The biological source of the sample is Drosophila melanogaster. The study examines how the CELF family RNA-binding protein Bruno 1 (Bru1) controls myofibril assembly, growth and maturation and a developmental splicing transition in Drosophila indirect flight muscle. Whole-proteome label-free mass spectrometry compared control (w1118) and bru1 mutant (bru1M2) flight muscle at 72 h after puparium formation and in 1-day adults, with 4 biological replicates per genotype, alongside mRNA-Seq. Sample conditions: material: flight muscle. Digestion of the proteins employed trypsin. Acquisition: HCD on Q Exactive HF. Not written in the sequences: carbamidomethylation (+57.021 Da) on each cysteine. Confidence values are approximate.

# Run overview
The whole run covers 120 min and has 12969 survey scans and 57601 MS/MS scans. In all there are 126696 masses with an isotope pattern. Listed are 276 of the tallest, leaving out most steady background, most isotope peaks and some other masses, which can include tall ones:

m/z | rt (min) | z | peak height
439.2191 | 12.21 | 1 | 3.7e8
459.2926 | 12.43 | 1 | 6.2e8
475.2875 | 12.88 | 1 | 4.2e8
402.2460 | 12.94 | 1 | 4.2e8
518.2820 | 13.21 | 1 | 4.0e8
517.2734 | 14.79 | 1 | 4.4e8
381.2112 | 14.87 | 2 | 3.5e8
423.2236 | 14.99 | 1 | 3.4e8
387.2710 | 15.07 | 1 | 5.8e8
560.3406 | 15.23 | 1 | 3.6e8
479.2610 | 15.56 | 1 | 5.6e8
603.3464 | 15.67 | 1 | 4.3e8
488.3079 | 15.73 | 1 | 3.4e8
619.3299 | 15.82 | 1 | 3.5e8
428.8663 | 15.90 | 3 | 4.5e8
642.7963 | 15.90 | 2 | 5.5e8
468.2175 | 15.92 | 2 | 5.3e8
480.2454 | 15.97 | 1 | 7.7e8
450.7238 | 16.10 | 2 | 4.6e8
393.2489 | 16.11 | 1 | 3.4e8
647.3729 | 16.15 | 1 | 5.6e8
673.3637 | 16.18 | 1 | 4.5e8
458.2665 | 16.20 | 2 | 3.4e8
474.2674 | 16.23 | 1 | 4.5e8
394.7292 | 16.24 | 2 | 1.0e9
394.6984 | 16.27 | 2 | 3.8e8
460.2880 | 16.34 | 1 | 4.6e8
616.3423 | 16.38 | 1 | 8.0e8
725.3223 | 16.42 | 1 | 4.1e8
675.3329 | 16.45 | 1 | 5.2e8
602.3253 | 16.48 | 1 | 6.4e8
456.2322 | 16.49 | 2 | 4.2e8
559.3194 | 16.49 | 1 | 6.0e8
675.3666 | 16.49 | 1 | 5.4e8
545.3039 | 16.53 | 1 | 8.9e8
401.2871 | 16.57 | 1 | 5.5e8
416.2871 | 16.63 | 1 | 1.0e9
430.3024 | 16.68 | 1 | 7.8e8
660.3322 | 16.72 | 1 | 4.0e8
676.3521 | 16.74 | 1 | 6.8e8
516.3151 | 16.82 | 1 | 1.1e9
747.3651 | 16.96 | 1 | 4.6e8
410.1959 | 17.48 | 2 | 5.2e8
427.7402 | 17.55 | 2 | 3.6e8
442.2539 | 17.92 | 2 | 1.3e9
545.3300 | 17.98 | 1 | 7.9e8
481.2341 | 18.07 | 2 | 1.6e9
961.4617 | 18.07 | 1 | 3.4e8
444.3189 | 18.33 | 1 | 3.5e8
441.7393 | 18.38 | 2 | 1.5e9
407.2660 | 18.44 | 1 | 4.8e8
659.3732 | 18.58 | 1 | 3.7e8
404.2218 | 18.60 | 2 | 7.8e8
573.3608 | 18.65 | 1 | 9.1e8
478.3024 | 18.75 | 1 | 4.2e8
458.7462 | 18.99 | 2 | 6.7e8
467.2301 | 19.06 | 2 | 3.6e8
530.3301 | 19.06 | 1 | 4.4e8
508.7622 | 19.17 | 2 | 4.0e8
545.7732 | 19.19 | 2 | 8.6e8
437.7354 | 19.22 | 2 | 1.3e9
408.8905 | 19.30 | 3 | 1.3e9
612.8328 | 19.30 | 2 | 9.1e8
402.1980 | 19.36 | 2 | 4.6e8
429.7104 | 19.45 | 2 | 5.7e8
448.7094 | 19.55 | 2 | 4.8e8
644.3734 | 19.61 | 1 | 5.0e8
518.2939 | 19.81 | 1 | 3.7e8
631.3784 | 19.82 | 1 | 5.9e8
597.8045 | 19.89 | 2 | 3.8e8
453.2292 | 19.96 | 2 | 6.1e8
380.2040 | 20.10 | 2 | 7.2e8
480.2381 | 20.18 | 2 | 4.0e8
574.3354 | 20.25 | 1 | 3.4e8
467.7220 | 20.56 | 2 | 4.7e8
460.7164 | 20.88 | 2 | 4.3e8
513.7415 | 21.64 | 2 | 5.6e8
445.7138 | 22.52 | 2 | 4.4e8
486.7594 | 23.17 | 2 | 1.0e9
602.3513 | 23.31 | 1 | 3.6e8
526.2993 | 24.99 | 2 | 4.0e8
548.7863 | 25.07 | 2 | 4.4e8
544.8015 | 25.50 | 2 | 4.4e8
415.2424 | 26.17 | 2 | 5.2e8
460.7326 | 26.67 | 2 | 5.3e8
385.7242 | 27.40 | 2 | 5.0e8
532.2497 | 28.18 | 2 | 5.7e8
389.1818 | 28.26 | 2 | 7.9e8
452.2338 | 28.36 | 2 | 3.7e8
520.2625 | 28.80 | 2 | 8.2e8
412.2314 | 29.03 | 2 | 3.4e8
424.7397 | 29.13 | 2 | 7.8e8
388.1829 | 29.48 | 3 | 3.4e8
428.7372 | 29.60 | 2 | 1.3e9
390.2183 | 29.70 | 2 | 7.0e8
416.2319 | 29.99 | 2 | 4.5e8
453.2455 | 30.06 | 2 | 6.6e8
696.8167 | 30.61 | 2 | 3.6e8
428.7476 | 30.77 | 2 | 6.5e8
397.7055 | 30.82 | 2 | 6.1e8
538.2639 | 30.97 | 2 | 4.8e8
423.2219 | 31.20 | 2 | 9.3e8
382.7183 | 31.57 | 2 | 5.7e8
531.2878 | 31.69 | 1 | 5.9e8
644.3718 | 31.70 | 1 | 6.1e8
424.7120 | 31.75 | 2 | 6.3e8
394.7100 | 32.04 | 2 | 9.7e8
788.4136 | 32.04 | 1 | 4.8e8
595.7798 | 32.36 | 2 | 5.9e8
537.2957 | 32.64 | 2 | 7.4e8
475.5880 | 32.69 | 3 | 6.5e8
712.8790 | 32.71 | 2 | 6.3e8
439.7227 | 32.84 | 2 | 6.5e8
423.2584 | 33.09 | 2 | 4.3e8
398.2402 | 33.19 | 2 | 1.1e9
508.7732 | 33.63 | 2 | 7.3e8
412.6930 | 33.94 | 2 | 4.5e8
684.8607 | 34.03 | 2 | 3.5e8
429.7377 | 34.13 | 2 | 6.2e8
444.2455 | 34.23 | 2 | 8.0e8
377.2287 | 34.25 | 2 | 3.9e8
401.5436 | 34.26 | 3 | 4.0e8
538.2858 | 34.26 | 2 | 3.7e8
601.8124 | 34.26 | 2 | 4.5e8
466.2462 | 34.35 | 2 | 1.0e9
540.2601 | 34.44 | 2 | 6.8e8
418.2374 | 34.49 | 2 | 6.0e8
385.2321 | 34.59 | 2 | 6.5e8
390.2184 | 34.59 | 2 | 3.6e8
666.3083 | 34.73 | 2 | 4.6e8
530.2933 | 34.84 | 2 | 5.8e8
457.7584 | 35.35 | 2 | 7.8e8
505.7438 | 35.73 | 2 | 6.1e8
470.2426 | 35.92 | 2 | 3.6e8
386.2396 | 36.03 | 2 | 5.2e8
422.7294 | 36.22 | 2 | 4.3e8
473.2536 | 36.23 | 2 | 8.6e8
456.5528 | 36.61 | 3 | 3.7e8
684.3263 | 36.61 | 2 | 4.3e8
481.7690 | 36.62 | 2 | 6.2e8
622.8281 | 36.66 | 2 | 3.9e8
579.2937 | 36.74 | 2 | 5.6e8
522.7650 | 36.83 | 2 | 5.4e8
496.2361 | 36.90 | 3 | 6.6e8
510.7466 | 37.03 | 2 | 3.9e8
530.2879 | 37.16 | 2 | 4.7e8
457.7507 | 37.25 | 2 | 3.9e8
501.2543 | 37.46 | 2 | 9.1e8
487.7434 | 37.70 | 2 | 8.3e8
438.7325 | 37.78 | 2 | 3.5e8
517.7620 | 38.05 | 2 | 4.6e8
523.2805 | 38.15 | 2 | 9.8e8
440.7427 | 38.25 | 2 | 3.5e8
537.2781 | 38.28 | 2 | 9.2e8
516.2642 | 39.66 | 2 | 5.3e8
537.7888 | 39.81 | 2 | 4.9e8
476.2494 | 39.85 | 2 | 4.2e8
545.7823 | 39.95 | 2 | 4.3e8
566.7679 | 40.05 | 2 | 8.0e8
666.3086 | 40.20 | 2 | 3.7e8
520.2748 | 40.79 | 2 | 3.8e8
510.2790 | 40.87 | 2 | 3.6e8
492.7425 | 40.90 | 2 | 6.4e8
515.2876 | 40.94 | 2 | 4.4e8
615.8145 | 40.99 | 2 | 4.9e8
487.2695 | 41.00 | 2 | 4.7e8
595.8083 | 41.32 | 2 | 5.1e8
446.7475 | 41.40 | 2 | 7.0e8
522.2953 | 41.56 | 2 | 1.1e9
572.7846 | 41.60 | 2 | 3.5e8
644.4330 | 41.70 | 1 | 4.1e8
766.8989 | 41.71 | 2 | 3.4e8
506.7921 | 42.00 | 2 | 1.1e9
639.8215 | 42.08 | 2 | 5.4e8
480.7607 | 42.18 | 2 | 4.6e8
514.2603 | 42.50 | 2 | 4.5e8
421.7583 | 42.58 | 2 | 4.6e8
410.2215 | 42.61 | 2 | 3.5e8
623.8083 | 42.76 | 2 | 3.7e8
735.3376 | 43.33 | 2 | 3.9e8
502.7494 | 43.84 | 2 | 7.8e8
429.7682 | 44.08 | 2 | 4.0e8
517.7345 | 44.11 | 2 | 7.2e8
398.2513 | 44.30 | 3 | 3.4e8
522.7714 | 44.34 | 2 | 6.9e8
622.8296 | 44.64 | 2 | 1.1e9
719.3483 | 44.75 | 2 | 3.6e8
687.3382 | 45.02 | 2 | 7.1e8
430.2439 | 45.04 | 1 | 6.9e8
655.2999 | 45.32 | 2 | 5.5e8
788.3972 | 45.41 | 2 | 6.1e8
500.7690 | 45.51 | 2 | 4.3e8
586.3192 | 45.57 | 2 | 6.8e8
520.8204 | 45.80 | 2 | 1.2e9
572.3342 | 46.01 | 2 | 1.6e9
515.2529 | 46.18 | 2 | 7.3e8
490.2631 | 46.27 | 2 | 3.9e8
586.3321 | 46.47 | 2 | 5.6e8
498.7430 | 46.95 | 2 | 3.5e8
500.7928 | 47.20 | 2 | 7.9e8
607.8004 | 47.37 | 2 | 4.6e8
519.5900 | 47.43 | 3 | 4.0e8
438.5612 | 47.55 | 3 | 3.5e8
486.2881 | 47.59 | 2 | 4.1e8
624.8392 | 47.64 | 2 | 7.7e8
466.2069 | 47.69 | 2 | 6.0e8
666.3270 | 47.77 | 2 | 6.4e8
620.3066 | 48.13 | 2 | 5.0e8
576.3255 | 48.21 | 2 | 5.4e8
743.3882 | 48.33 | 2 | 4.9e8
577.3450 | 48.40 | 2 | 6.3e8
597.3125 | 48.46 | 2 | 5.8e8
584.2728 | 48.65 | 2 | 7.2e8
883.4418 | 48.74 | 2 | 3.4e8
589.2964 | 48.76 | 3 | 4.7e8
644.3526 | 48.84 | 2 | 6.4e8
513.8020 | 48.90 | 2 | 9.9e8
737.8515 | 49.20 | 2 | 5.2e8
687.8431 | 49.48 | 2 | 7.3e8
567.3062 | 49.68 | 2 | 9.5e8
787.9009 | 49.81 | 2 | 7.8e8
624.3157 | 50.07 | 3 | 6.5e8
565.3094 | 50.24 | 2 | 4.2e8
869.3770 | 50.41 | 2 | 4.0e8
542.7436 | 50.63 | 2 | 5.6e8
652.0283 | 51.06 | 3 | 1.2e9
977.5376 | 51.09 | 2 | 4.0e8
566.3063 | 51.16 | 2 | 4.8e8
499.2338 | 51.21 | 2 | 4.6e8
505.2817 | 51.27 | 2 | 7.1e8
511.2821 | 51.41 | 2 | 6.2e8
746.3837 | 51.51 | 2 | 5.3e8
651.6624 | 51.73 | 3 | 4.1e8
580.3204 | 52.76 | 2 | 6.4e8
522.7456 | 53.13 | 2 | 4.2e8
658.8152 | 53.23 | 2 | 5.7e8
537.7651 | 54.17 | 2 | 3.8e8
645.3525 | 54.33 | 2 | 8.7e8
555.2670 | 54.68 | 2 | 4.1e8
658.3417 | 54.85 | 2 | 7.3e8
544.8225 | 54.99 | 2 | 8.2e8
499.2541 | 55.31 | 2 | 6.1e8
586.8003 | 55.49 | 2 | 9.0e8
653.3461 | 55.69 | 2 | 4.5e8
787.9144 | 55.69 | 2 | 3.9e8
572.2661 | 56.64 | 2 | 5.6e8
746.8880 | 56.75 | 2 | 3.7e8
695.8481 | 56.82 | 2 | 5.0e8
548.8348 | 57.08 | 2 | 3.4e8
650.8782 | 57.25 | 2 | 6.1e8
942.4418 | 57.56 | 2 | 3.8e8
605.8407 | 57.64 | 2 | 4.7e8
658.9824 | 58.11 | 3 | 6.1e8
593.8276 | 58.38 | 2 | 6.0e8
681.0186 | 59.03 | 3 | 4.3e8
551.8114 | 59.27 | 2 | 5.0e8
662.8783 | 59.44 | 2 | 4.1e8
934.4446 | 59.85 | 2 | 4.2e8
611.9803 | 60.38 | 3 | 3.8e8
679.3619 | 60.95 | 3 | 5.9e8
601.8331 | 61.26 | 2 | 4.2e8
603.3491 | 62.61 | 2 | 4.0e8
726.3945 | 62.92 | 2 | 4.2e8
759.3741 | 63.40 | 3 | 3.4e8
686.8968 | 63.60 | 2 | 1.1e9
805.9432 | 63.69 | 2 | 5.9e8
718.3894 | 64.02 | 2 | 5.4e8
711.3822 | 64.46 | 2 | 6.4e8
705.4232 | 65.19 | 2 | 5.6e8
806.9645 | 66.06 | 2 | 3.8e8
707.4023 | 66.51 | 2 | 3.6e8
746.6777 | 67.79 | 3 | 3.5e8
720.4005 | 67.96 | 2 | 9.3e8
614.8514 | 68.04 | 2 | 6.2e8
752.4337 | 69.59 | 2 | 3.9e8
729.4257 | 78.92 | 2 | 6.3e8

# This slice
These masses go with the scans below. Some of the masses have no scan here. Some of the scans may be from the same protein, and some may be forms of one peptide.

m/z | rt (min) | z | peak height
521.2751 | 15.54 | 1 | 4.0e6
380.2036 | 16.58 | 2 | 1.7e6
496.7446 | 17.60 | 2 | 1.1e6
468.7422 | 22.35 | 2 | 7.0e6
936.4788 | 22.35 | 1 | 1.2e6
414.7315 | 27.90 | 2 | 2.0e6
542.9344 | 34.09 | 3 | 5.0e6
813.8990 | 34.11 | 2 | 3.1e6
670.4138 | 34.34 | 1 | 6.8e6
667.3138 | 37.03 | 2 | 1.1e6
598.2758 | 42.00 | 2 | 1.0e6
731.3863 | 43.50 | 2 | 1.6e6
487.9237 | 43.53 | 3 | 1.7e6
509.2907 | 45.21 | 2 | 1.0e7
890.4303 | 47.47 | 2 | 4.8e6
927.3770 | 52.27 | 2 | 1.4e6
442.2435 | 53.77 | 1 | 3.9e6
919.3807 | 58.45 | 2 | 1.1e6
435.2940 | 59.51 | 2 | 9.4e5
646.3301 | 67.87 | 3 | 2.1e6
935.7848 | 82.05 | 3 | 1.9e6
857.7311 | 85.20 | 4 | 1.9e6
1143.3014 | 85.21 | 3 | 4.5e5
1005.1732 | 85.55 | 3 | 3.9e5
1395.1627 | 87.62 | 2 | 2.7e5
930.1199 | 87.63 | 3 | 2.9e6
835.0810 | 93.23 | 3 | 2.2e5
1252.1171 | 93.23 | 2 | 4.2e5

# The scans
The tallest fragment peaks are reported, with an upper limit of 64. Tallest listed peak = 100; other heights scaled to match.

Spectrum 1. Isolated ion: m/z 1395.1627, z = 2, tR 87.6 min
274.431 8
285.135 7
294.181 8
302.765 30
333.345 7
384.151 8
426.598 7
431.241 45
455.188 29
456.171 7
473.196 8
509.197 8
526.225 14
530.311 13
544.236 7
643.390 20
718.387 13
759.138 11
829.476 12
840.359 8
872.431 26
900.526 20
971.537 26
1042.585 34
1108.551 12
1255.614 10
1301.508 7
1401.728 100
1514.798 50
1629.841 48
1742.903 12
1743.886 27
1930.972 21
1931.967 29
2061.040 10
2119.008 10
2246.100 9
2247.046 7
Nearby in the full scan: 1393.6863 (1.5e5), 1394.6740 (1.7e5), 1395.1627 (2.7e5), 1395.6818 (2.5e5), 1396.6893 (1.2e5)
Peptide matches:
1. EASNAAGQ[Deamidated]EGMIDLPFDAAAWLVHFK	possible, 60%
2. EASNAAGQEGMIDLPFDAAAWLVHFK selected as M+1	unlikely, 25%
From: Small ribosomal subunit protein mS29 (mRpS29, Q9W253)
Fragment ions, assuming the first: 294.18 y2+; 431.24 y3+; 530.31 y4+; 643.39 y5+; 829.48 y6+; 900.53 y7+; 971.54 y8+; 1042.59 y9+; 1401.73 y12+; 1514.80 y13+; 1629.84 y14+; 1742.90 y15+; 1930.97 y17+; 2246.10 y20+; 473.20 b5+; 544.24 b6+; 384.15 b4-H2O+; 455.19 b5-H2O+; 456.17 b5-NH3+; 526.23 b6-H2O+; 285.14 int(HF); 1931.97 y17+ isotope

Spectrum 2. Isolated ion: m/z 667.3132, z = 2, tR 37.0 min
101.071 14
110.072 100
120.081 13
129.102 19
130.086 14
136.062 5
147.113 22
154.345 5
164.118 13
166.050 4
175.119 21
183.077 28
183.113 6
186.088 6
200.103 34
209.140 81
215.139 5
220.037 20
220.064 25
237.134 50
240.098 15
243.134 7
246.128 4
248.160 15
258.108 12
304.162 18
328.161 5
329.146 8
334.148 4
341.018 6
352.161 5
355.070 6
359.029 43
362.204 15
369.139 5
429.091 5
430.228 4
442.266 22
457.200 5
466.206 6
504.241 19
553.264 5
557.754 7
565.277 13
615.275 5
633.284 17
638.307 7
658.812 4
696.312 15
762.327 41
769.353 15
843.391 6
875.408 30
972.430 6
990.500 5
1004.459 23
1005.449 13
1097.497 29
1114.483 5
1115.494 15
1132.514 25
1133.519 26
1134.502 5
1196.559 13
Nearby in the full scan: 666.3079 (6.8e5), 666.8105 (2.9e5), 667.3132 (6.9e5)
Peptide matches:
1. HVDNVMFENTK	confident, 99%
From: Nuclear protein localization protein 4 homolog (Npl4, Q9VBP9)
Fragment ions: 147.11 y1+; 248.16 y2+; 362.20 y3+; 638.31 y5+; 769.35 y6+; 1097.50 y9+; 1196.56 y10+; 237.13 b2+; 352.16 b3+; 466.21 b4+; 565.28 b5+; 696.31 b6+; 843.39 b7+; 972.43 b8+; 129.10 y1-H2O+; 130.09 y1-NH3+; 334.15 b3-H2O+; 209.14 a2+; 658.81 parent-NH3++; 329.15 int(VDN); 110.07 H immonium; 120.08 F immonium

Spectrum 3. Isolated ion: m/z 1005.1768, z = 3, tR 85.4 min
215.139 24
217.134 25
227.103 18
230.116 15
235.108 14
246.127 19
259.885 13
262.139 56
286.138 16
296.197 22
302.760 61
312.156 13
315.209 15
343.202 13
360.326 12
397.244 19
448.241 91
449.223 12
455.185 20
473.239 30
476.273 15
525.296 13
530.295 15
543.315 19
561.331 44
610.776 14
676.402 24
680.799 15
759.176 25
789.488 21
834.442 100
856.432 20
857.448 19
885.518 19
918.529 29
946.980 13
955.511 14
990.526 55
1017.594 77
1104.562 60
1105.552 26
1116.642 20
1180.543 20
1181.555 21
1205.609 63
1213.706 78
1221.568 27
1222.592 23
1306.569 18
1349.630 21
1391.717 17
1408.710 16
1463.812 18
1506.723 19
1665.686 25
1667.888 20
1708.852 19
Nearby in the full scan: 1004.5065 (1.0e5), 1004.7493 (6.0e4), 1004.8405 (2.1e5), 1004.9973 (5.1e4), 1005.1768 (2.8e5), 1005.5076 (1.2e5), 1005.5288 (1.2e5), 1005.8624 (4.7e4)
Peptide matches:
1. VTLTQPFLDITNYDWTNGVCILSVDK selected as M+1	probable, 90%
From: Small ribosomal subunit protein mS29 (mRpS29, Q9W253)
Fragment ions: 262.14 y2+; 448.24 y4+; 561.33 y5+; 834.44 y7+; 990.53 y9+; 1104.56 y10+; 1205.61 y11+; 1391.72 y12+; 1506.72 y13+; 543.32 b5+; 343.20 y3-H2O+; 296.20 b3-H2O+; 397.24 b4-H2O+; 525.30 b5-H2O+; 473.24 int(PFLD)

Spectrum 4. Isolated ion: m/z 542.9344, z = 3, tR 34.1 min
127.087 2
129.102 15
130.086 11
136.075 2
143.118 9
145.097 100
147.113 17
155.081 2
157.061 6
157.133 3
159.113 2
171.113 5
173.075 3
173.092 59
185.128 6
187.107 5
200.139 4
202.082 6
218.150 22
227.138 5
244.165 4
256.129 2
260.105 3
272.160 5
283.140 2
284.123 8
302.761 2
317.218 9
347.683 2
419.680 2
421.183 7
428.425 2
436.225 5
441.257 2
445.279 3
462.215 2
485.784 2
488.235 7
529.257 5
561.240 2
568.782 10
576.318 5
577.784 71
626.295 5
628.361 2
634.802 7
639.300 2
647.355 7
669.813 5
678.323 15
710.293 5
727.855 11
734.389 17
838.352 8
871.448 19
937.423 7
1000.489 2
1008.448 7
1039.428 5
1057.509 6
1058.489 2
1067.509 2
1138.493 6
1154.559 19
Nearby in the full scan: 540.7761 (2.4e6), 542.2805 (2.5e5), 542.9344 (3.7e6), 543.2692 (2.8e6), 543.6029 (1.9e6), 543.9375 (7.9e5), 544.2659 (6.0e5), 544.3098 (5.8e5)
Peptide matches:
1. TAVSNPGEHSAMQVAK	confident, 99%
From: Small ribosomal subunit protein mS29 (mRpS29, Q9W253)
Fragment ions: 147.11 y1+; 218.15 y2+; 317.22 y3+; 159.11 y3++; 445.28 y4+; 576.32 y5+; 647.36 y6+; 734.39 y7+; 871.45 y8+; 436.23 y8++; 1000.49 y9+; 1057.51 y10+; 529.26 y10++; 1154.56 y11+; 577.78 y11++; 634.80 y12++; 678.32 y13++; 727.86 y14++; 173.09 b2+; 272.16 b3+; 129.10 y1-H2O+; 130.09 y1-NH3+; 200.14 y2-H2O+; 568.78 y11-H2O++; 626.30 y12-NH3++; 669.81 y13-NH3++; 155.08 b2-H2O+; 145.10 a2+; 244.17 a3+; 143.12 int(AV-CO); 171.11 int(AV); 187.11 int(VS); 202.08 int(SN); 260.11 int(MQ); 284.12 int(PGE); 421.18 int(PGEH)

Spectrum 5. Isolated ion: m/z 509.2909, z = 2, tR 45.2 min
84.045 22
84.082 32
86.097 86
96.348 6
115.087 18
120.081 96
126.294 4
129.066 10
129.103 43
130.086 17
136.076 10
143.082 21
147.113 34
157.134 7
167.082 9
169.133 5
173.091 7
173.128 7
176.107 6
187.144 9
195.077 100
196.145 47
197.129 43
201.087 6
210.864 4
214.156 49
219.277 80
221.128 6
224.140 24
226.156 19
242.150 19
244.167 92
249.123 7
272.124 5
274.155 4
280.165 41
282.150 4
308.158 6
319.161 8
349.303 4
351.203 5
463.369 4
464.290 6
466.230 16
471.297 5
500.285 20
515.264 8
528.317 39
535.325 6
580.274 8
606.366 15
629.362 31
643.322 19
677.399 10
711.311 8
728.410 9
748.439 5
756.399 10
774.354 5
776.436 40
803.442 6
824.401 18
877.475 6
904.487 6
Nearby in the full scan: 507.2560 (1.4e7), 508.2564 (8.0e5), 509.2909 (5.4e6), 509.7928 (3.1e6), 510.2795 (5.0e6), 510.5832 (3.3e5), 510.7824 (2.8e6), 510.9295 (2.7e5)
Peptide matches:
1. QIFTGGGLPK	confident, 99%
From: Small ribosomal subunit protein mS29 (mRpS29, Q9W253)
Fragment ions: 147.11 y1+; 244.17 y2+; 471.30 y5+; 528.32 y6+; 629.36 y7+; 776.44 y8+; 242.15 b2+; 129.10 y1-H2O+; 130.09 y1-NH3+; 226.16 y2-H2O+; 224.14 b2-H2O+; 643.32 b7-H2O+; 756.40 b8-H2O+; 214.16 a2+; 500.29 parent-H2O++; 221.13 int(FT-CO); 249.12 int(FT); 84.05 Q-NH3 immonium; 84.08 K-NH3 immonium; 86.10 L/I immonium; 120.08 F immonium
Likely also present: AAEAAAALGFK, charge 2, m/z 510.28; its peaks: 143.08 b2+; 272.12 b3+; 351.20 y3+; 464.29 y4+; 535.33 y5+; 606.37 y6+; 677.40 y7+; 748.44 y8+; 877.48 y9+

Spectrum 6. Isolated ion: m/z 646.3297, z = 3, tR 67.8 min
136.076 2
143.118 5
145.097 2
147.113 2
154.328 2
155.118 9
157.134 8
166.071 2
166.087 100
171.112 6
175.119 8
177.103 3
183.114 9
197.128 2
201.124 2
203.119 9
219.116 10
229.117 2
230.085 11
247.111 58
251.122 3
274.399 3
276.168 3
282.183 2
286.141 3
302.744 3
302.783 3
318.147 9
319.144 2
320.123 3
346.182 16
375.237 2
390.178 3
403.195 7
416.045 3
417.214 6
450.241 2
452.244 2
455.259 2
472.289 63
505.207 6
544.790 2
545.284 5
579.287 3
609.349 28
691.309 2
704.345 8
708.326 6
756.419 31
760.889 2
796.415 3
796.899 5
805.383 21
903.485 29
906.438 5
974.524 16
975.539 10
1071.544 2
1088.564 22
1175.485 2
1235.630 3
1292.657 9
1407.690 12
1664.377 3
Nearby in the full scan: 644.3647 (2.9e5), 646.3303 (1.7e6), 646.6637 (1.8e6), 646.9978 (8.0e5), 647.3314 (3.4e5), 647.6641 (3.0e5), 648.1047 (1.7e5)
Peptide matches:
1. VM[Oxidation]VAIDGFNAFFHPVTR	confident, 99%
From: Small ribosomal subunit protein mS29 (mRpS29, Q9W253)
Fragment ions: 175.12 y1+; 276.17 y2+; 375.24 y3+; 472.29 y4+; 609.35 y5+; 756.42 y6+; 903.49 y7+; 452.24 y7++; 974.52 y8+; 1088.56 y9+; 544.79 y9++; 1235.63 y10+; 1292.66 y11+; 1407.69 y12+; 704.35 y12++; 760.89 y13++; 796.42 y14++; 247.11 b2+; 346.18 b3+; 417.21 b4+; 455.26 y4-NH3+; 1071.54 y9-NH3+; 183.11 b2-CH4SO+; 282.18 b3-CH4SO+; 219.12 a2+; 143.12 int(VA-CO); 171.11 int(VA); 197.13 int(PV); 201.12 int(VT); 229.12 int(ID); 286.14 int(IDG); 318.15 int(M[Oxidation]VA); 319.14 int(GFN); 320.12 int(DGF); 390.18 int(GFNA)

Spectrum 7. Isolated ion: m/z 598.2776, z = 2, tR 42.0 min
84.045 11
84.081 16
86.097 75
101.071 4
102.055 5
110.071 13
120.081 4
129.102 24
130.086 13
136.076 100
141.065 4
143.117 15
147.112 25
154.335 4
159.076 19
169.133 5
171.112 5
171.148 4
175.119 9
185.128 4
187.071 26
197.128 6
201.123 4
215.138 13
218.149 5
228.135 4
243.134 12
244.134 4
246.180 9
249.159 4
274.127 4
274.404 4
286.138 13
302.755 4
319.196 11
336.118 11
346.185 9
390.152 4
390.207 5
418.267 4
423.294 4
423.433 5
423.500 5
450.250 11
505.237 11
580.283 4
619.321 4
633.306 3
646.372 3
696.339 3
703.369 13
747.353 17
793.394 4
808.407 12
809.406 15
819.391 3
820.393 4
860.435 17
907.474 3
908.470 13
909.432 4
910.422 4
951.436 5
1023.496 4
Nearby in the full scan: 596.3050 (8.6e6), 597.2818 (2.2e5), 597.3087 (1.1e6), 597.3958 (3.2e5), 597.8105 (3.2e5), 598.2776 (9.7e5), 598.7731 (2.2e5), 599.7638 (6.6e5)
Peptide matches:
1. DGYLNEEEVK	confident, 99%
From: Reticulocalbin-3 (scf, Q9W0H8)
Fragment ions: 147.11 y1+; 246.18 y2+; 633.31 y5+; 747.35 y6+; 860.44 y7+; 1023.50 y8+; 336.12 b3+; 129.10 y1-H2O+; 130.09 y1-NH3+; 228.14 int(LN); 84.05 E-H2O immonium; 84.08 K-NH3 immonium; 86.10 L/I immonium; 102.06 E immonium; 136.08 Y immonium

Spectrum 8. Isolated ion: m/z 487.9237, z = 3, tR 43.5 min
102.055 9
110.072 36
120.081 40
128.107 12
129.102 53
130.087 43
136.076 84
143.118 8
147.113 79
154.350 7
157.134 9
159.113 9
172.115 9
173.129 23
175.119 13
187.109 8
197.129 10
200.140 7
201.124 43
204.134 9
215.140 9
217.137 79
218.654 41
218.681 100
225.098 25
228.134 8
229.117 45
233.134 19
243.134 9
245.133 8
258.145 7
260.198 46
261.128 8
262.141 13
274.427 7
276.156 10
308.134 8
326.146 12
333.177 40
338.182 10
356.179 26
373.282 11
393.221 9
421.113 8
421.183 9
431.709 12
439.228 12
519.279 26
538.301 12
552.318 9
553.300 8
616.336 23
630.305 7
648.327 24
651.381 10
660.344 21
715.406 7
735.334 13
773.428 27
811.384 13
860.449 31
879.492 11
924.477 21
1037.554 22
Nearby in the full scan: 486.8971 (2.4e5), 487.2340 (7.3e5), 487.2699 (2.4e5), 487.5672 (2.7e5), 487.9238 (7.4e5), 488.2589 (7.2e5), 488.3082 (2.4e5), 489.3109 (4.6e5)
Peptide matches:
1. VTSHLLYESVADK	confident, 99%
From: Ubiquinol-cytochrome c reductase complex assembly factor 1 (Uqcc1, Q9VRZ7)
Fragment ions: 147.11 y1+; 262.14 y2+; 333.18 y3+; 519.28 y5+; 648.33 y6+; 811.38 y7+; 924.48 y8+; 1037.55 y9+; 201.12 b2+; 538.30 b5+; 651.38 b6+; 129.10 y1-H2O+; 130.09 y1-NH3+; 630.31 y6-H2O+; 173.13 a2+; 258.15 int(SVA); 308.13 int(TSH-H2O); 326.15 int(TSH); 338.18 int(SHL); 439.23 int(TSHL); 102.06 E immonium; 110.07 H immonium; 136.08 Y immonium

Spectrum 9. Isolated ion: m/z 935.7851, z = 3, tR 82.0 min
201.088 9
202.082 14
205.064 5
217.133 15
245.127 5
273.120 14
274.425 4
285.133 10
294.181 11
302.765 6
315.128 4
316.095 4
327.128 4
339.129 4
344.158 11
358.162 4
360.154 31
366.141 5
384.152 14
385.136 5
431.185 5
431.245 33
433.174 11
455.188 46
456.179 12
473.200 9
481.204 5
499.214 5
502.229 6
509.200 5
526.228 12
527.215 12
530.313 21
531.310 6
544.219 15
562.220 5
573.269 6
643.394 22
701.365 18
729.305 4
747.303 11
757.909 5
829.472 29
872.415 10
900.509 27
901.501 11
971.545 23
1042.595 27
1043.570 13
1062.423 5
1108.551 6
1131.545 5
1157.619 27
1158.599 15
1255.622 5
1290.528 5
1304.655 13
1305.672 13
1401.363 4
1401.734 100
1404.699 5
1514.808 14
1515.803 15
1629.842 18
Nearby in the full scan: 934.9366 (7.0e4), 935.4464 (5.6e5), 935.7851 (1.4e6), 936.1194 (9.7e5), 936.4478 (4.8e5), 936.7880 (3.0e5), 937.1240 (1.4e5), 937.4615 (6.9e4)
Peptide matches:
1. EASNAAGQEGM[Oxidation]IDLPFDAAAWLVHFK selected as M+1	confident, 98%
From: Small ribosomal subunit protein mS29 (mRpS29, Q9W253)
Fragment ions: 294.18 y2+; 431.25 y3+; 530.31 y4+; 643.39 y5+; 829.47 y6+; 900.51 y7+; 971.55 y8+; 1042.60 y9+; 1157.62 y10+; 1304.66 y11+; 1401.73 y12+; 701.37 y12++; 1514.81 y13+; 757.91 y13++; 1629.84 y14+; 201.09 b2+; 473.20 b5+; 729.31 b8+; 1062.42 b11+; 1290.53 b13+; 384.15 b4-H2O+; 385.14 b4-NH3+; 455.19 b5-H2O+; 456.18 b5-NH3+; 526.23 b6-H2O+; 527.22 b6-NH3+; 202.08 int(SN); 205.06 int(GM[Oxidation]); 217.13 int(PF-CO); 245.13 int(PF); 273.12 int(ASN); 285.13 int(HF); 315.13 int(GQE); 344.16 int(ASNA); 360.15 int(PFD); 433.17 int(GM[Oxidation]ID); 502.23 int(PFDAA); 573.27 int(PFDAAA); 1515.80 y13+ isotope

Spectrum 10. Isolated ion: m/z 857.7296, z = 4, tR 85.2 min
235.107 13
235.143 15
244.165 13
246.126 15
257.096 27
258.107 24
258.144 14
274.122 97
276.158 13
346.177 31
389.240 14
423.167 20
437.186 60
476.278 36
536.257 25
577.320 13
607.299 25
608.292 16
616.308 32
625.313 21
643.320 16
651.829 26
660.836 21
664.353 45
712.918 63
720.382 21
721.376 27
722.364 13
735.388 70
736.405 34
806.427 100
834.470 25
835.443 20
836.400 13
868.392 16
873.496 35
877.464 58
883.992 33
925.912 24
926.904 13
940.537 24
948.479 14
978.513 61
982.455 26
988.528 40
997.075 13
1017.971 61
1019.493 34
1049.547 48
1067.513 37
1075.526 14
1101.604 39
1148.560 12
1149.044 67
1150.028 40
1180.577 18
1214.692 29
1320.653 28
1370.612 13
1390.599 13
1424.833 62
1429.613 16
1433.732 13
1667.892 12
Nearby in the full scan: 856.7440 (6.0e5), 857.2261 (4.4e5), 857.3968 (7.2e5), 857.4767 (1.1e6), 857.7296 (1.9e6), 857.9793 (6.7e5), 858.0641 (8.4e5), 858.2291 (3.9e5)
Peptide matches:
1. LVEQHNLNAETAIILVNEPILLDHFLSITR selected as M+2	confident, 99%
From: Glutamyl-tRNA(Gln) amidotransferase subunit B, mitochondrial (GatB, Q9VCD0)
Fragment ions: 476.28 y4+; 873.50 y7+; 988.53 y8+; 1101.60 y9+; 1214.69 y10+; 1424.83 y12+; 712.92 y12++; 1667.89 y14+; 834.47 y14++; 883.99 y15++; 940.54 y16++; 997.08 y17++; 721.38 b6+; 948.48 b8+; 1148.56 b10+; 625.31 b11++; 1320.65 b12+; 660.84 b12++; 1433.73 b13+; 616.31 b11-H2O++; 651.83 b12-H2O++

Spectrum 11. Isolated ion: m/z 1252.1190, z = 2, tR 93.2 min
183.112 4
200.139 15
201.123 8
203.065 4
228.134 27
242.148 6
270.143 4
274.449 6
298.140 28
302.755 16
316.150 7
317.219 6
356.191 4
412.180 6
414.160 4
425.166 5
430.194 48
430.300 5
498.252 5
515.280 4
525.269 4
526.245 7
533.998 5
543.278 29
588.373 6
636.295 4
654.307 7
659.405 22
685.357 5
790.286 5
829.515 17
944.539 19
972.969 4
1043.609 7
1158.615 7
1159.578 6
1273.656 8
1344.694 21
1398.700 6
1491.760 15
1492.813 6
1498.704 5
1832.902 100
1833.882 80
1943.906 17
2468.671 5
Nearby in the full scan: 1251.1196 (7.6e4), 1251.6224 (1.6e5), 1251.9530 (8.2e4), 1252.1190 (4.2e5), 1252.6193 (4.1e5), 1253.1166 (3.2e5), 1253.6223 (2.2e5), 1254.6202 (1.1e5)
Peptide matches:
1. DSINIQPDEFADDVDAVASALGLK	confident, 99%
From: Nuclear protein localization protein 4 homolog (Npl4, Q9VBP9)
Fragment ions: 317.22 y3+; 430.30 y4+; 588.37 y6+; 659.41 y7+; 829.52 y9+; 944.54 y10+; 1043.61 y11+; 1158.62 y12+; 1273.66 y13+; 1344.69 y14+; 1491.76 y15+; 1832.90 y18+; 203.07 b2+; 316.15 b3+; 430.19 b4+; 543.28 b5+; 1943.91 y19-NH3+; 298.14 b3-H2O+; 412.18 b4-H2O+; 525.27 b5-H2O+; 526.25 b5-NH3+; 654.31 b6-NH3+; 515.28 a5+; 183.11 int(SI-H2O); 200.14 int(IN-CO); 201.12 int(SI); 228.13 int(IN); 242.15 int(IQ); 356.19 int(NIQ)

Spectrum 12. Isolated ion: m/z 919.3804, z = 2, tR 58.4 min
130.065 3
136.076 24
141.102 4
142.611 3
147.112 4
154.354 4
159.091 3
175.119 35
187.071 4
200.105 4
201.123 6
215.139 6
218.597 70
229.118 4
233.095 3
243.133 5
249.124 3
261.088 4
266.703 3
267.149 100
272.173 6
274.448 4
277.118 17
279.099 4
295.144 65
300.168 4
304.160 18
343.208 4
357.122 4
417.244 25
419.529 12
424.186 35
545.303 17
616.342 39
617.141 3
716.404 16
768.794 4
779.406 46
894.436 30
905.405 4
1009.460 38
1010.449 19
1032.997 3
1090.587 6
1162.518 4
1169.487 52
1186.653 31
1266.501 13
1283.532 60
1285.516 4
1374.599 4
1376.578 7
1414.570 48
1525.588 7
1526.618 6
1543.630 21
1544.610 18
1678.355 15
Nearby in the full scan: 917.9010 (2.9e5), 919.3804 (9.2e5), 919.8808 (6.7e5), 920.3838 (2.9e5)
Peptide matches:
1. FFEMNCDDYAQIER	confident, 99%
From: Ubiquinol-cytochrome c reductase complex assembly factor 1 (Uqcc1, Q9VRZ7)
Fragment ions: 175.12 y1+; 304.16 y2+; 417.24 y3+; 545.30 y4+; 616.34 y5+; 779.41 y6+; 894.44 y7+; 1009.46 y8+; 1169.49 y9+; 1283.53 y10+; 1414.57 y11+; 1543.63 y12+; 295.14 b2+; 424.19 b3+; 1266.50 y10-NH3+; 1525.59 y12-H2O+; 267.15 a2+; 200.11 int(AQ); 215.14 int(IE-CO); 233.10 int(EM-CO); 243.13 int(IE); 249.12 int(FE-CO); 261.09 int(EM); 277.12 int(FE); 279.10 int(DY); 136.08 Y immonium

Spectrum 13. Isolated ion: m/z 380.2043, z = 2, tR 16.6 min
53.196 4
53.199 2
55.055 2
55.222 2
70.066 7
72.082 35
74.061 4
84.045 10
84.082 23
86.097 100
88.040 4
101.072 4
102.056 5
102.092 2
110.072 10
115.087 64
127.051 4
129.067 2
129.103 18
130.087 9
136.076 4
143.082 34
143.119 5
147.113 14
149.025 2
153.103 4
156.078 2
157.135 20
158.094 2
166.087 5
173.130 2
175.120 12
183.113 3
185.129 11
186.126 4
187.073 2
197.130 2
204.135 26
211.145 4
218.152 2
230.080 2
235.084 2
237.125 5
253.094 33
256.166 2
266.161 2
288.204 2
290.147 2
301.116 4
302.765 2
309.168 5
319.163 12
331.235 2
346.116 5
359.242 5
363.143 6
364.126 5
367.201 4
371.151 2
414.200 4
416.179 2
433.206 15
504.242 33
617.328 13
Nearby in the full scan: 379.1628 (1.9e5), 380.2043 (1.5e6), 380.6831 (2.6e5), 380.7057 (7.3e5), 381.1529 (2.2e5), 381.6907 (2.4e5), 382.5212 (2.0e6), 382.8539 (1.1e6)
Peptide matches:
1. AALANDGK	confident, 99%
From: Glutamyl-tRNA(Gln) amidotransferase subunit B, mitochondrial (GatB, Q9VCD0)
Fragment ions: 147.11 y1+; 204.14 y2+; 319.16 y3+; 433.21 y4+; 504.24 y5+; 617.33 y6+; 309.17 y6++; 143.08 b2+; 256.17 b3+; 129.10 y1-H2O+; 130.09 y1-NH3+; 186.13 y2-H2O+; 416.18 y4-NH3+; 115.09 a2+; 157.14 int(AL-CO); 185.13 int(AL); 230.08 int(ND); 301.12 int(AND); 414.20 int(LAND); 84.08 K-NH3 immonium; 86.10 L/I immonium; 88.04 D immonium

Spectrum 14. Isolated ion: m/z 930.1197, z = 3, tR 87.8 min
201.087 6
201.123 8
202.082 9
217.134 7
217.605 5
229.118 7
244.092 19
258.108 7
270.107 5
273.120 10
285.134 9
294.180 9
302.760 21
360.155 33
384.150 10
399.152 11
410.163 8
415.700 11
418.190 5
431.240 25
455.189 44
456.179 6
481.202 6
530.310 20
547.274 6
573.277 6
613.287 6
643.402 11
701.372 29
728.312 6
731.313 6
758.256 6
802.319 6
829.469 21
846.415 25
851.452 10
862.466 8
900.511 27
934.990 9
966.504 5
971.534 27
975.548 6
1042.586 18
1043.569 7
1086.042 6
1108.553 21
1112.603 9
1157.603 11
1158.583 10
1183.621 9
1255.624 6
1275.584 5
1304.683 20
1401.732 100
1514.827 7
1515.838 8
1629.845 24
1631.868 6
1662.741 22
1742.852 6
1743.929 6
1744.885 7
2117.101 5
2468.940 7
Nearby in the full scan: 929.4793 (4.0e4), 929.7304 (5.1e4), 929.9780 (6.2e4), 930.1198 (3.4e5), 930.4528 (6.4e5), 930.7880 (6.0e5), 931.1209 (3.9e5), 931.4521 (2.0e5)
Peptide matches:
1. EASNAAGQEGMIDLPFDAAAWLVHFK	confident, 99%
From: Small ribosomal subunit protein mS29 (mRpS29, Q9W253)
Fragment ions: 294.18 y2+; 431.24 y3+; 530.31 y4+; 643.40 y5+; 829.47 y6+; 900.51 y7+; 1042.59 y9+; 1157.60 y10+; 1304.68 y11+; 1401.73 y12+; 701.37 y12++; 1514.83 y13+; 1629.85 y14+; 1158.58 y21++; 201.09 b2+; 1086.04 y19-NH3++; 270.11 b3-H2O+; 384.15 b4-H2O+; 455.19 b5-H2O+; 456.18 b5-NH3+; 201.12 int(ID-CO); 202.08 int(SN); 229.12 int(ID); 258.11 int(QE); 273.12 int(ASN); 285.13 int(HF); 360.16 int(PFD); 1515.84 y13+ isotope

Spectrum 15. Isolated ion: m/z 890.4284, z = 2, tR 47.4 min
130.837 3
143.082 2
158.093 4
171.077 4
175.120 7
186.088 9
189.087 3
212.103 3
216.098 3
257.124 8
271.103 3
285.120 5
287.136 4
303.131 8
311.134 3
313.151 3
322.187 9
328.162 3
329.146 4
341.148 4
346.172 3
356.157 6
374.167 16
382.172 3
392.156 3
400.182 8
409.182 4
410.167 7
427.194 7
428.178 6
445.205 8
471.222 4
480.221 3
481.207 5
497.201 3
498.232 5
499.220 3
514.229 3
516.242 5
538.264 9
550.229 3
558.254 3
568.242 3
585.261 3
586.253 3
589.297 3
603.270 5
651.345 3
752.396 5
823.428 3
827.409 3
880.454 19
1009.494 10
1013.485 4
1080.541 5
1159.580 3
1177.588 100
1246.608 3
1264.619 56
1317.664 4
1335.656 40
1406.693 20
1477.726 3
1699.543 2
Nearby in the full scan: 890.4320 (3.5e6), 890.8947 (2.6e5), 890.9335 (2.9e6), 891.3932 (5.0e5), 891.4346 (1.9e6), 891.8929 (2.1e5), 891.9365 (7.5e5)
Peptide matches:
1. STNAAASPAEGATISEFR	confident, 99%
From: Small ribosomal subunit protein mS29 (mRpS29, Q9W253)
Fragment ions: 175.12 y1+; 322.19 y2+; 538.26 y4+; 651.35 y5+; 752.40 y6+; 823.43 y7+; 880.45 y8+; 1009.49 y9+; 1080.54 y10+; 1177.59 y11+; 589.30 y11++; 1264.62 y12+; 1335.66 y13+; 1406.69 y14+; 1477.73 y15+; 189.09 b2+; 303.13 b3+; 374.17 b4+; 445.21 b5+; 516.24 b6+; 603.27 b7+; 158.09 y1-NH3+; 1159.58 y11-H2O+; 1246.61 y12-H2O+; 171.08 b2-H2O+; 285.12 b3-H2O+; 356.16 b4-H2O+; 427.19 b5-H2O+; 428.18 b5-NH3+; 498.23 b6-H2O+; 499.22 b6-NH3+; 585.26 b7-H2O+; 586.25 b7-NH3+; 346.17 a4+; 143.08 int(AA); 186.09 int(NA); 216.10 int(TN); 257.12 int(NAA); 287.14 int(TNA); 328.16 int(NAAA); 329.15 int(AEGA)

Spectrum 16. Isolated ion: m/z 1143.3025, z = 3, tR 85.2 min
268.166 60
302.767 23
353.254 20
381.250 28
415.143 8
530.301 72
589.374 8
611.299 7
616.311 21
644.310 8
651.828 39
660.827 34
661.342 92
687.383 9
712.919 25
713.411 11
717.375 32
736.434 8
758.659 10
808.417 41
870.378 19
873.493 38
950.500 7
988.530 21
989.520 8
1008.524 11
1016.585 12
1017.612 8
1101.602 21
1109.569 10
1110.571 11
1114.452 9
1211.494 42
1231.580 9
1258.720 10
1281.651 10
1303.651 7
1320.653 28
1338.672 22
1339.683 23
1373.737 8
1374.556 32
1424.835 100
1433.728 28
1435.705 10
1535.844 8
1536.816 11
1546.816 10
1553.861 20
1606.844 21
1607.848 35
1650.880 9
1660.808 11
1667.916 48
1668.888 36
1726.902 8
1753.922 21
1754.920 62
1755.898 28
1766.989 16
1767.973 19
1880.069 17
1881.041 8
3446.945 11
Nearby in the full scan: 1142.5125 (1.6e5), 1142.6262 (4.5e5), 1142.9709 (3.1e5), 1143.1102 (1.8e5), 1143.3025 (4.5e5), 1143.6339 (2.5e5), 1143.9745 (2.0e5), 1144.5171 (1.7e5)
Peptide matches:
1. LVEQHNLNAETAIILVNEPILLDHFLSITR selected as M+2	probable, 90%
From: Glutamyl-tRNA(Gln) amidotransferase subunit B, mitochondrial (GatB, Q9VCD0)
Fragment ions: 589.37 y5+; 736.43 y6+; 873.49 y7+; 988.53 y8+; 1101.60 y9+; 1424.84 y12+; 712.92 y12++; 1553.86 y13+; 1667.92 y14+; 1766.99 y15+; 1880.07 y16+; 1320.65 b12+; 660.83 b12++; 1433.73 b13+; 717.38 b13++; 1546.82 b14+; 1535.84 y13-H2O+; 1536.82 y13-NH3+; 1650.88 y14-NH3+; 616.31 b11-H2O++; 1303.65 b12-NH3+; 651.83 b12-H2O++

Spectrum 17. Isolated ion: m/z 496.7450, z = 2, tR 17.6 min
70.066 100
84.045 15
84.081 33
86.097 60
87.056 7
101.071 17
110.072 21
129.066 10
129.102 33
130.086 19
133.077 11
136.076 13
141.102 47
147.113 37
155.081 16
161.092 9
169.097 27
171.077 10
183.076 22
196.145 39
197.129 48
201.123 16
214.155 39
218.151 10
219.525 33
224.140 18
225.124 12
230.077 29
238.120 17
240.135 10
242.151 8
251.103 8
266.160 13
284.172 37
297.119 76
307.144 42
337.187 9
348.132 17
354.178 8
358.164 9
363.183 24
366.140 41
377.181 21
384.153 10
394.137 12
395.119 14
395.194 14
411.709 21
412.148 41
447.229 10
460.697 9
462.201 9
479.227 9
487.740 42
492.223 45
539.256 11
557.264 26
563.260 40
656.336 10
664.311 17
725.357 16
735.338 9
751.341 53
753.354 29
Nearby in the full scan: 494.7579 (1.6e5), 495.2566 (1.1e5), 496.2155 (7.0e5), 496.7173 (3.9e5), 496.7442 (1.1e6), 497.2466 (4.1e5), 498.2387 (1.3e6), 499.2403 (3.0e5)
Peptide matches:
1. QLSTAGQCK	confident, 99%
From: Small ribosomal subunit protein mS29 (mRpS29, Q9W253)
Fragment ions: 147.11 y1+; 307.14 y2+; 492.22 y4+; 563.26 y5+; 664.31 y6+; 751.34 y7+; 242.15 b2+; 129.10 y1-H2O+; 130.09 y1-NH3+; 224.14 b2-H2O+; 225.12 b2-NH3+; 101.07 a1+; 214.16 a2+; 487.74 parent-H2O++; 84.05 Q-NH3 immonium; 84.08 K-NH3 immonium; 86.10 L/I immonium

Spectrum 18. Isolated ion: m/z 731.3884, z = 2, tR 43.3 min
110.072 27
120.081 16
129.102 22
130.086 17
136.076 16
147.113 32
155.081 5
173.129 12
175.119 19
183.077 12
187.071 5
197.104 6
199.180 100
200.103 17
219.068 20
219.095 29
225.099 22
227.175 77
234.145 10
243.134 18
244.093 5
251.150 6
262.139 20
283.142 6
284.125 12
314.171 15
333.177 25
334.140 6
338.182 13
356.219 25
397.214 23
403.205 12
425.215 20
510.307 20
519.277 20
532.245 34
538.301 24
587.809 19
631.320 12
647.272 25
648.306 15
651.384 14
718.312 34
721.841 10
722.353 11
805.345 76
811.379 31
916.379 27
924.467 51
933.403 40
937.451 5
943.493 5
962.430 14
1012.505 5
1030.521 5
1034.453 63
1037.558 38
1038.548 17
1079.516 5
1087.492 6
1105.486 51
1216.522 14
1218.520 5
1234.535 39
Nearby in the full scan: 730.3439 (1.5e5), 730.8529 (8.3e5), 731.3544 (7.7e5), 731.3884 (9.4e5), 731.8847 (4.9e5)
Same neutral mass as scan 8, in a different charge state and at about the same time. The peaks in common include scan 8's b6+, y1+, y2+, y3+, y5+, y7+, y8+ and y9+.
Peptide matches:
1. VTSHLLYESVADK	probable, 90%
From: Ubiquinol-cytochrome c reductase complex assembly factor 1 (Uqcc1, Q9VRZ7)
Fragment ions: 147.11 y1+; 262.14 y2+; 333.18 y3+; 519.28 y5+; 811.38 y7+; 924.47 y8+; 1037.56 y9+; 587.81 y10++; 631.32 y11++; 425.22 b4+; 538.30 b5+; 651.38 b6+; 943.49 b8+; 1030.52 b9+; 129.10 y1-H2O+; 130.09 y1-NH3+; 1012.51 b9-H2O+; 173.13 a2+; 510.31 a5+; 338.18 int(SHL); 110.07 H immonium; 136.08 Y immonium
Likely also present: LLEATQSADENNR, charge 2, m/z 730.85; its peaks: 175.12 y1+; 227.18 b2+; 356.22 b3+; 403.21 y3+; 532.25 y4+; 647.27 y5+; 718.31 y6+; 805.35 y7+; 933.40 y8+; 1034.45 y9+; 1105.49 y10+; 1234.54 y11+

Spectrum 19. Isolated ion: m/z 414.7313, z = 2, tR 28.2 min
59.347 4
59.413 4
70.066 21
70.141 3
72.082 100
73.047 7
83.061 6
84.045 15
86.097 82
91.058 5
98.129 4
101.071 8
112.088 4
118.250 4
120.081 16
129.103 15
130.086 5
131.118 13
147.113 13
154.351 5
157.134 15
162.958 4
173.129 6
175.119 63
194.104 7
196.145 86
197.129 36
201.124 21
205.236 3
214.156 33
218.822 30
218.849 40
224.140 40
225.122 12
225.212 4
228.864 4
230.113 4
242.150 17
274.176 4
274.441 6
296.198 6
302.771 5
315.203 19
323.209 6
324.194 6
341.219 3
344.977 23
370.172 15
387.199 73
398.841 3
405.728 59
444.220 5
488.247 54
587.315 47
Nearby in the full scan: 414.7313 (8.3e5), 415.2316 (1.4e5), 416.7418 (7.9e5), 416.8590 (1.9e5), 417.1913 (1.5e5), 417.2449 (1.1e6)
Peptide matches:
1. QLVTPDR	probable, 90%
From: Small ribosomal subunit protein mS29 (mRpS29, Q9W253)
Fragment ions: 175.12 y1+; 387.20 y3+; 488.25 y4+; 587.32 y5+; 242.15 b2+; 341.22 b3+; 370.17 y3-NH3+; 224.14 b2-H2O+; 225.12 b2-NH3+; 323.21 b3-H2O+; 324.19 b3-NH3+; 101.07 a1+; 214.16 a2+; 405.73 parent-H2O++; 173.13 int(VT-CO); 201.12 int(VT); 70.07 P immonium; 72.08 V immonium; 84.05 Q-NH3 immonium; 86.10 L/I immonium; 112.09 R-NH3 immonium

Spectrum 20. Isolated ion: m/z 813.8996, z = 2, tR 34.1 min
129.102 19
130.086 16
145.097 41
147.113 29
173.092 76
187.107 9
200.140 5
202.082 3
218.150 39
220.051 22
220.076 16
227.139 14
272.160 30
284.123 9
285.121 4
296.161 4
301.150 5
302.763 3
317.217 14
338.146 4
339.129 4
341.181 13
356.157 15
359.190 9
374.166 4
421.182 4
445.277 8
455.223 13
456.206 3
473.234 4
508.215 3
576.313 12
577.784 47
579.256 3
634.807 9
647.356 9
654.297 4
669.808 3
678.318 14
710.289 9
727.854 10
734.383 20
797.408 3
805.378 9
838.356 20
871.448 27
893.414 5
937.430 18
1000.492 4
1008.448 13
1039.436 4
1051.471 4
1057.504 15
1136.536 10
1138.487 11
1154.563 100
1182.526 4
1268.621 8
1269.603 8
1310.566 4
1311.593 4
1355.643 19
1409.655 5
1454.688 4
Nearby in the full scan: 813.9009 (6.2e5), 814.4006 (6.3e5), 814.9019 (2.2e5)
Same neutral mass as scan 4, in a different charge state and at about the same time. Recurring here: that scan's y8+, y9+, y10+, y11+, y11++, y12++, y13++ and y14++.
Peptide matches:
1. TAVSNPGEHSAMQVAK	confident, 99%
From: Small ribosomal subunit protein mS29 (mRpS29, Q9W253)
Fragment ions: 147.11 y1+; 218.15 y2+; 317.22 y3+; 445.28 y4+; 576.31 y5+; 647.36 y6+; 734.38 y7+; 871.45 y8+; 1000.49 y9+; 1057.50 y10+; 1154.56 y11+; 577.78 y11++; 1268.62 y12+; 634.81 y12++; 1355.64 y13+; 678.32 y13++; 1454.69 y14+; 727.85 y14++; 173.09 b2+; 272.16 b3+; 359.19 b4+; 473.23 b5+; 893.41 b9+; 1051.47 b11+; 1182.53 b12+; 1310.57 b13+; 1409.66 b14+; 129.10 y1-H2O+; 130.09 y1-NH3+; 200.14 y2-H2O+; 1136.54 y11-H2O+; 669.81 y13-NH3++; 341.18 b4-H2O+; 455.22 b5-H2O+; 456.21 b5-NH3+; 145.10 a2+; 805.38 parent-NH3++; 187.11 int(VS); 202.08 int(SN); 284.12 int(PGE); 301.15 int(VSN); 356.16 int(SNPG); 421.18 int(PGEH); 508.22 int(PGEHS); 579.26 int(PGEHSA)

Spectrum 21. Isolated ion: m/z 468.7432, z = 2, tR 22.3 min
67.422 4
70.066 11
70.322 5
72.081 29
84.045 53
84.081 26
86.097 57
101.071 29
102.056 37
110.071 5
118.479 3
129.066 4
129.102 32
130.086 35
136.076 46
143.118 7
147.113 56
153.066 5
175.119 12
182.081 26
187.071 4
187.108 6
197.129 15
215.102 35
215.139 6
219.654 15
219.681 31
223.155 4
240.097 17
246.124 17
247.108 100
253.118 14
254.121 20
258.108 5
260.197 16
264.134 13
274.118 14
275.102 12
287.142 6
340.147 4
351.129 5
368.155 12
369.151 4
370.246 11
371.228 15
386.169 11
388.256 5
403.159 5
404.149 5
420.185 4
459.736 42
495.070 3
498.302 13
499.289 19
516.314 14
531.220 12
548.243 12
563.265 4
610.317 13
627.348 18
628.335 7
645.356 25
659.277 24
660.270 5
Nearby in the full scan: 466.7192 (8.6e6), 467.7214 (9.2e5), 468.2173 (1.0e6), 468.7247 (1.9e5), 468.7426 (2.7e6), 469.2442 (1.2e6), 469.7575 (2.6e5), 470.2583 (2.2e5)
Peptide matches:
1. QYEQQIK	confident, 99%
From: Small ribosomal subunit protein mS29 (mRpS29, Q9W253)
Fragment ions: 147.11 y1+; 260.20 y2+; 388.26 y3+; 516.31 y4+; 645.36 y5+; 129.10 y1-H2O+; 130.09 y1-NH3+; 370.25 y3-H2O+; 371.23 y3-NH3+; 498.30 y4-H2O+; 499.29 y4-NH3+; 627.35 y5-H2O+; 628.34 y5-NH3+; 274.12 b2-H2O+; 275.10 b2-NH3+; 403.16 b3-H2O+; 404.15 b3-NH3+; 531.22 b4-H2O+; 659.28 b5-H2O+; 101.07 a1+; 264.13 a2+; 459.74 parent-H2O++; 240.10 int(EQ-H2O); 258.11 int(EQ); 368.16 int(EQQ-H2O); 386.17 int(EQQ); 84.05 E-H2O immonium; 84.08 K-NH3 immonium; 86.10 L/I immonium; 102.06 E immonium; 136.08 Y immonium

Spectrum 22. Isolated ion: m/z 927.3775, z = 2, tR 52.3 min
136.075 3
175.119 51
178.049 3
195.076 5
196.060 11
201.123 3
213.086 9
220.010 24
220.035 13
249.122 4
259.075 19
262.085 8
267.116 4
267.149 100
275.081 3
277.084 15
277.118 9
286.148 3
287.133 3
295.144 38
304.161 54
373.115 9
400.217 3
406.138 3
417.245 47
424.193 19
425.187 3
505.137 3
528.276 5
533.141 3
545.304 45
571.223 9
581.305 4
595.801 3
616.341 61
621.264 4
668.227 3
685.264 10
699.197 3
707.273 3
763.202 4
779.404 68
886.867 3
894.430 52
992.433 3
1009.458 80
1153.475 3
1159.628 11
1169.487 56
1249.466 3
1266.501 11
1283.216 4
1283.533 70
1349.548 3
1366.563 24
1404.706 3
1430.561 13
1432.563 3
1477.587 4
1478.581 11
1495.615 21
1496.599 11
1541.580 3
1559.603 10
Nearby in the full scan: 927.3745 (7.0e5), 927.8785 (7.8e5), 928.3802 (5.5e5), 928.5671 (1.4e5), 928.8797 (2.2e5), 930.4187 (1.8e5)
Against scan 12, the neutral mass is about 15.99 Da heavier. The peaks in common include that scan's y3+, y4+, y5+, y6+, y7+, y8+, y9+ and y10+. Shifted by that mass: that scan's y11+ to 1430.56, y12+ to 1559.60.
Peptide matches:
1. FFEM[Oxidation]NCDDYAQIER	confident, 99%
From: Ubiquinol-cytochrome c reductase complex assembly factor 1 (Uqcc1, Q9VRZ7)
Fragment ions: 175.12 y1+; 304.16 y2+; 417.25 y3+; 545.30 y4+; 616.34 y5+; 779.40 y6+; 894.43 y7+; 1009.46 y8+; 1169.49 y9+; 1283.53 y10+; 1430.56 y11+; 1559.60 y12+; 295.14 b2+; 571.22 b4+; 685.26 b5+; 286.15 y2-H2O+; 287.13 y2-NH3+; 400.22 y3-NH3+; 528.28 y4-NH3+; 992.43 y8-NH3+; 1266.50 y10-NH3+; 1366.56 y11-CH4SO+; 707.27 y11-NH3++; 1495.62 y12-CH4SO+; 621.26 b5-CH4SO+; 267.15 a2+; 249.12 int(FE-CO); 259.08 int(EM[Oxidation]-H2O); 262.09 int(M[Oxidation]N); 275.08 int(NC); 277.08 int(EM[Oxidation]); 277.12 int(FE); 505.14 int(NCDD); 136.08 Y immonium

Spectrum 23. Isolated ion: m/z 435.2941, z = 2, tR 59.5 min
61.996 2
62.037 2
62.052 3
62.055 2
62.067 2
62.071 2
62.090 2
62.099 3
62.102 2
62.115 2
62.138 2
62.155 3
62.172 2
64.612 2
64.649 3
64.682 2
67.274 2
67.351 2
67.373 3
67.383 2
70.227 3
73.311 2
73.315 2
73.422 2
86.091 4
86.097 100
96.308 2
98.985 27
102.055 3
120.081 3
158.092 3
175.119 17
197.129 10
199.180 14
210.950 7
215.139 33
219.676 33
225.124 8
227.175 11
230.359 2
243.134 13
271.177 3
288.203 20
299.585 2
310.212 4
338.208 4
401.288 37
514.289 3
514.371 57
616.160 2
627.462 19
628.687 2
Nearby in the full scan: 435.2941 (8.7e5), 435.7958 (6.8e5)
Peptide matches:
1. ELILILR	probable, 90%
From: Glutamyl-tRNA(Gln) amidotransferase subunit B, mitochondrial (GatB, Q9VCD0) (or a close relative)
Fragment ions: 175.12 y1+; 288.20 y2+; 401.29 y3+; 514.37 y4+; 627.46 y5+; 243.13 b2+; 158.09 y1-NH3+; 271.18 y2-NH3+; 225.12 b2-H2O+; 338.21 b3-H2O+; 102.06 a1+; 215.14 a2+; 199.18 int(LI-CO); 227.18 int(LI); 86.10 L/I immonium

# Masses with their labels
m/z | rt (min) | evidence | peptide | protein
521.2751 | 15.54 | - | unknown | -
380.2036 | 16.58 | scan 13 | AALANDGK | GatB
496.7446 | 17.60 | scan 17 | QLSTAGQCK | mRpS29
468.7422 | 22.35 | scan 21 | QYEQQIK | mRpS29
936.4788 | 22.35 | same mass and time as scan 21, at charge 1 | QYEQQIK | mRpS29
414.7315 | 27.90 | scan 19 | QLVTPDR | mRpS29
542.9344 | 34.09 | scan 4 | TAVSNPGEHSAMQVAK | mRpS29
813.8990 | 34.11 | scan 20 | TAVSNPGEHSAMQVAK | mRpS29
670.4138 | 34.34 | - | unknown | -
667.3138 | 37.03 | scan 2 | HVDNVMFENTK | Npl4
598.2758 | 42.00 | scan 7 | DGYLNEEEVK | scf
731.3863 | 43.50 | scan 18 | VTSHLLYESVADK | Uqcc1
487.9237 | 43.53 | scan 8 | VTSHLLYESVADK | Uqcc1
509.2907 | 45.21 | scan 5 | QIFTGGGLPK | mRpS29
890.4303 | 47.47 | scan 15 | STNAAASPAEGATISEFR | mRpS29
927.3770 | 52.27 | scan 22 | FFEM[Oxidation]NCDDYAQIER | Uqcc1
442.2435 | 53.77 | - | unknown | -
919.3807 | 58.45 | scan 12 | FFEMNCDDYAQIER | Uqcc1
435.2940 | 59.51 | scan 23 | ELILILR | GatB (or a close relative)
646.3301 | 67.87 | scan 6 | VM[Oxidation]VAIDGFNAFFHPVTR | mRpS29
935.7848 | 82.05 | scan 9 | EASNAAGQEGM[Oxidation]IDLPFDAAAWLVHFK selected as M+1 | mRpS29
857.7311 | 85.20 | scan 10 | LVEQHNLNAETAIILVNEPILLDHFLSITR selected as M+2 | GatB
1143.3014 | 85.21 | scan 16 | LVEQHNLNAETAIILVNEPILLDHFLSITR selected as M+2 | GatB
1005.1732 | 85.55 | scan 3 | VTLTQPFLDITNYDWTNGVCILSVDK selected as M+1 | mRpS29
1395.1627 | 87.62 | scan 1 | EASNAAGQ[Deamidated]EGMIDLPFDAAAWLVHFK (uncertain) | mRpS29
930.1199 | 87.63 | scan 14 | EASNAAGQEGMIDLPFDAAAWLVHFK | mRpS29
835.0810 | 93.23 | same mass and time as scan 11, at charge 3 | DSINIQPDEFADDVDAVASALGLK | Npl4
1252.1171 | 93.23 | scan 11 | DSINIQPDEFADDVDAVASALGLK | Npl4

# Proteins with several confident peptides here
- Scans 1, 3, 4, 5, 6, 9, 14, 15, 17, 19, 20 and 21: 9 peptides of Small ribosomal subunit protein mS29 (mRpS29, Q9W253). These scans cover residues 26-59, 70-86, 161-186, 245-270 and 277-309 of its 392 residues.
- Scans 2 and 11: 2 peptides of Nuclear protein localization protein 4 homolog (Npl4, Q9VBP9). These scans cover residues 256-266 and 317-340 of its 652 residues.
- Scans 8, 12, 18 and 22: 2 peptides of Ubiquinol-cytochrome c reductase complex assembly factor 1 (Uqcc1, Q9VRZ7). These scans cover residues 86-98 and 210-223 of its 259 residues.
- Scans 10, 13, 16 and 23: 3 peptides of Glutamyl-tRNA(Gln) amidotransferase subunit B, mitochondrial (GatB, Q9VCD0). These scans cover residues 117-124, 196-202 and 339-368 of its 516 residues. 1 of the peptides could also come from a close relative.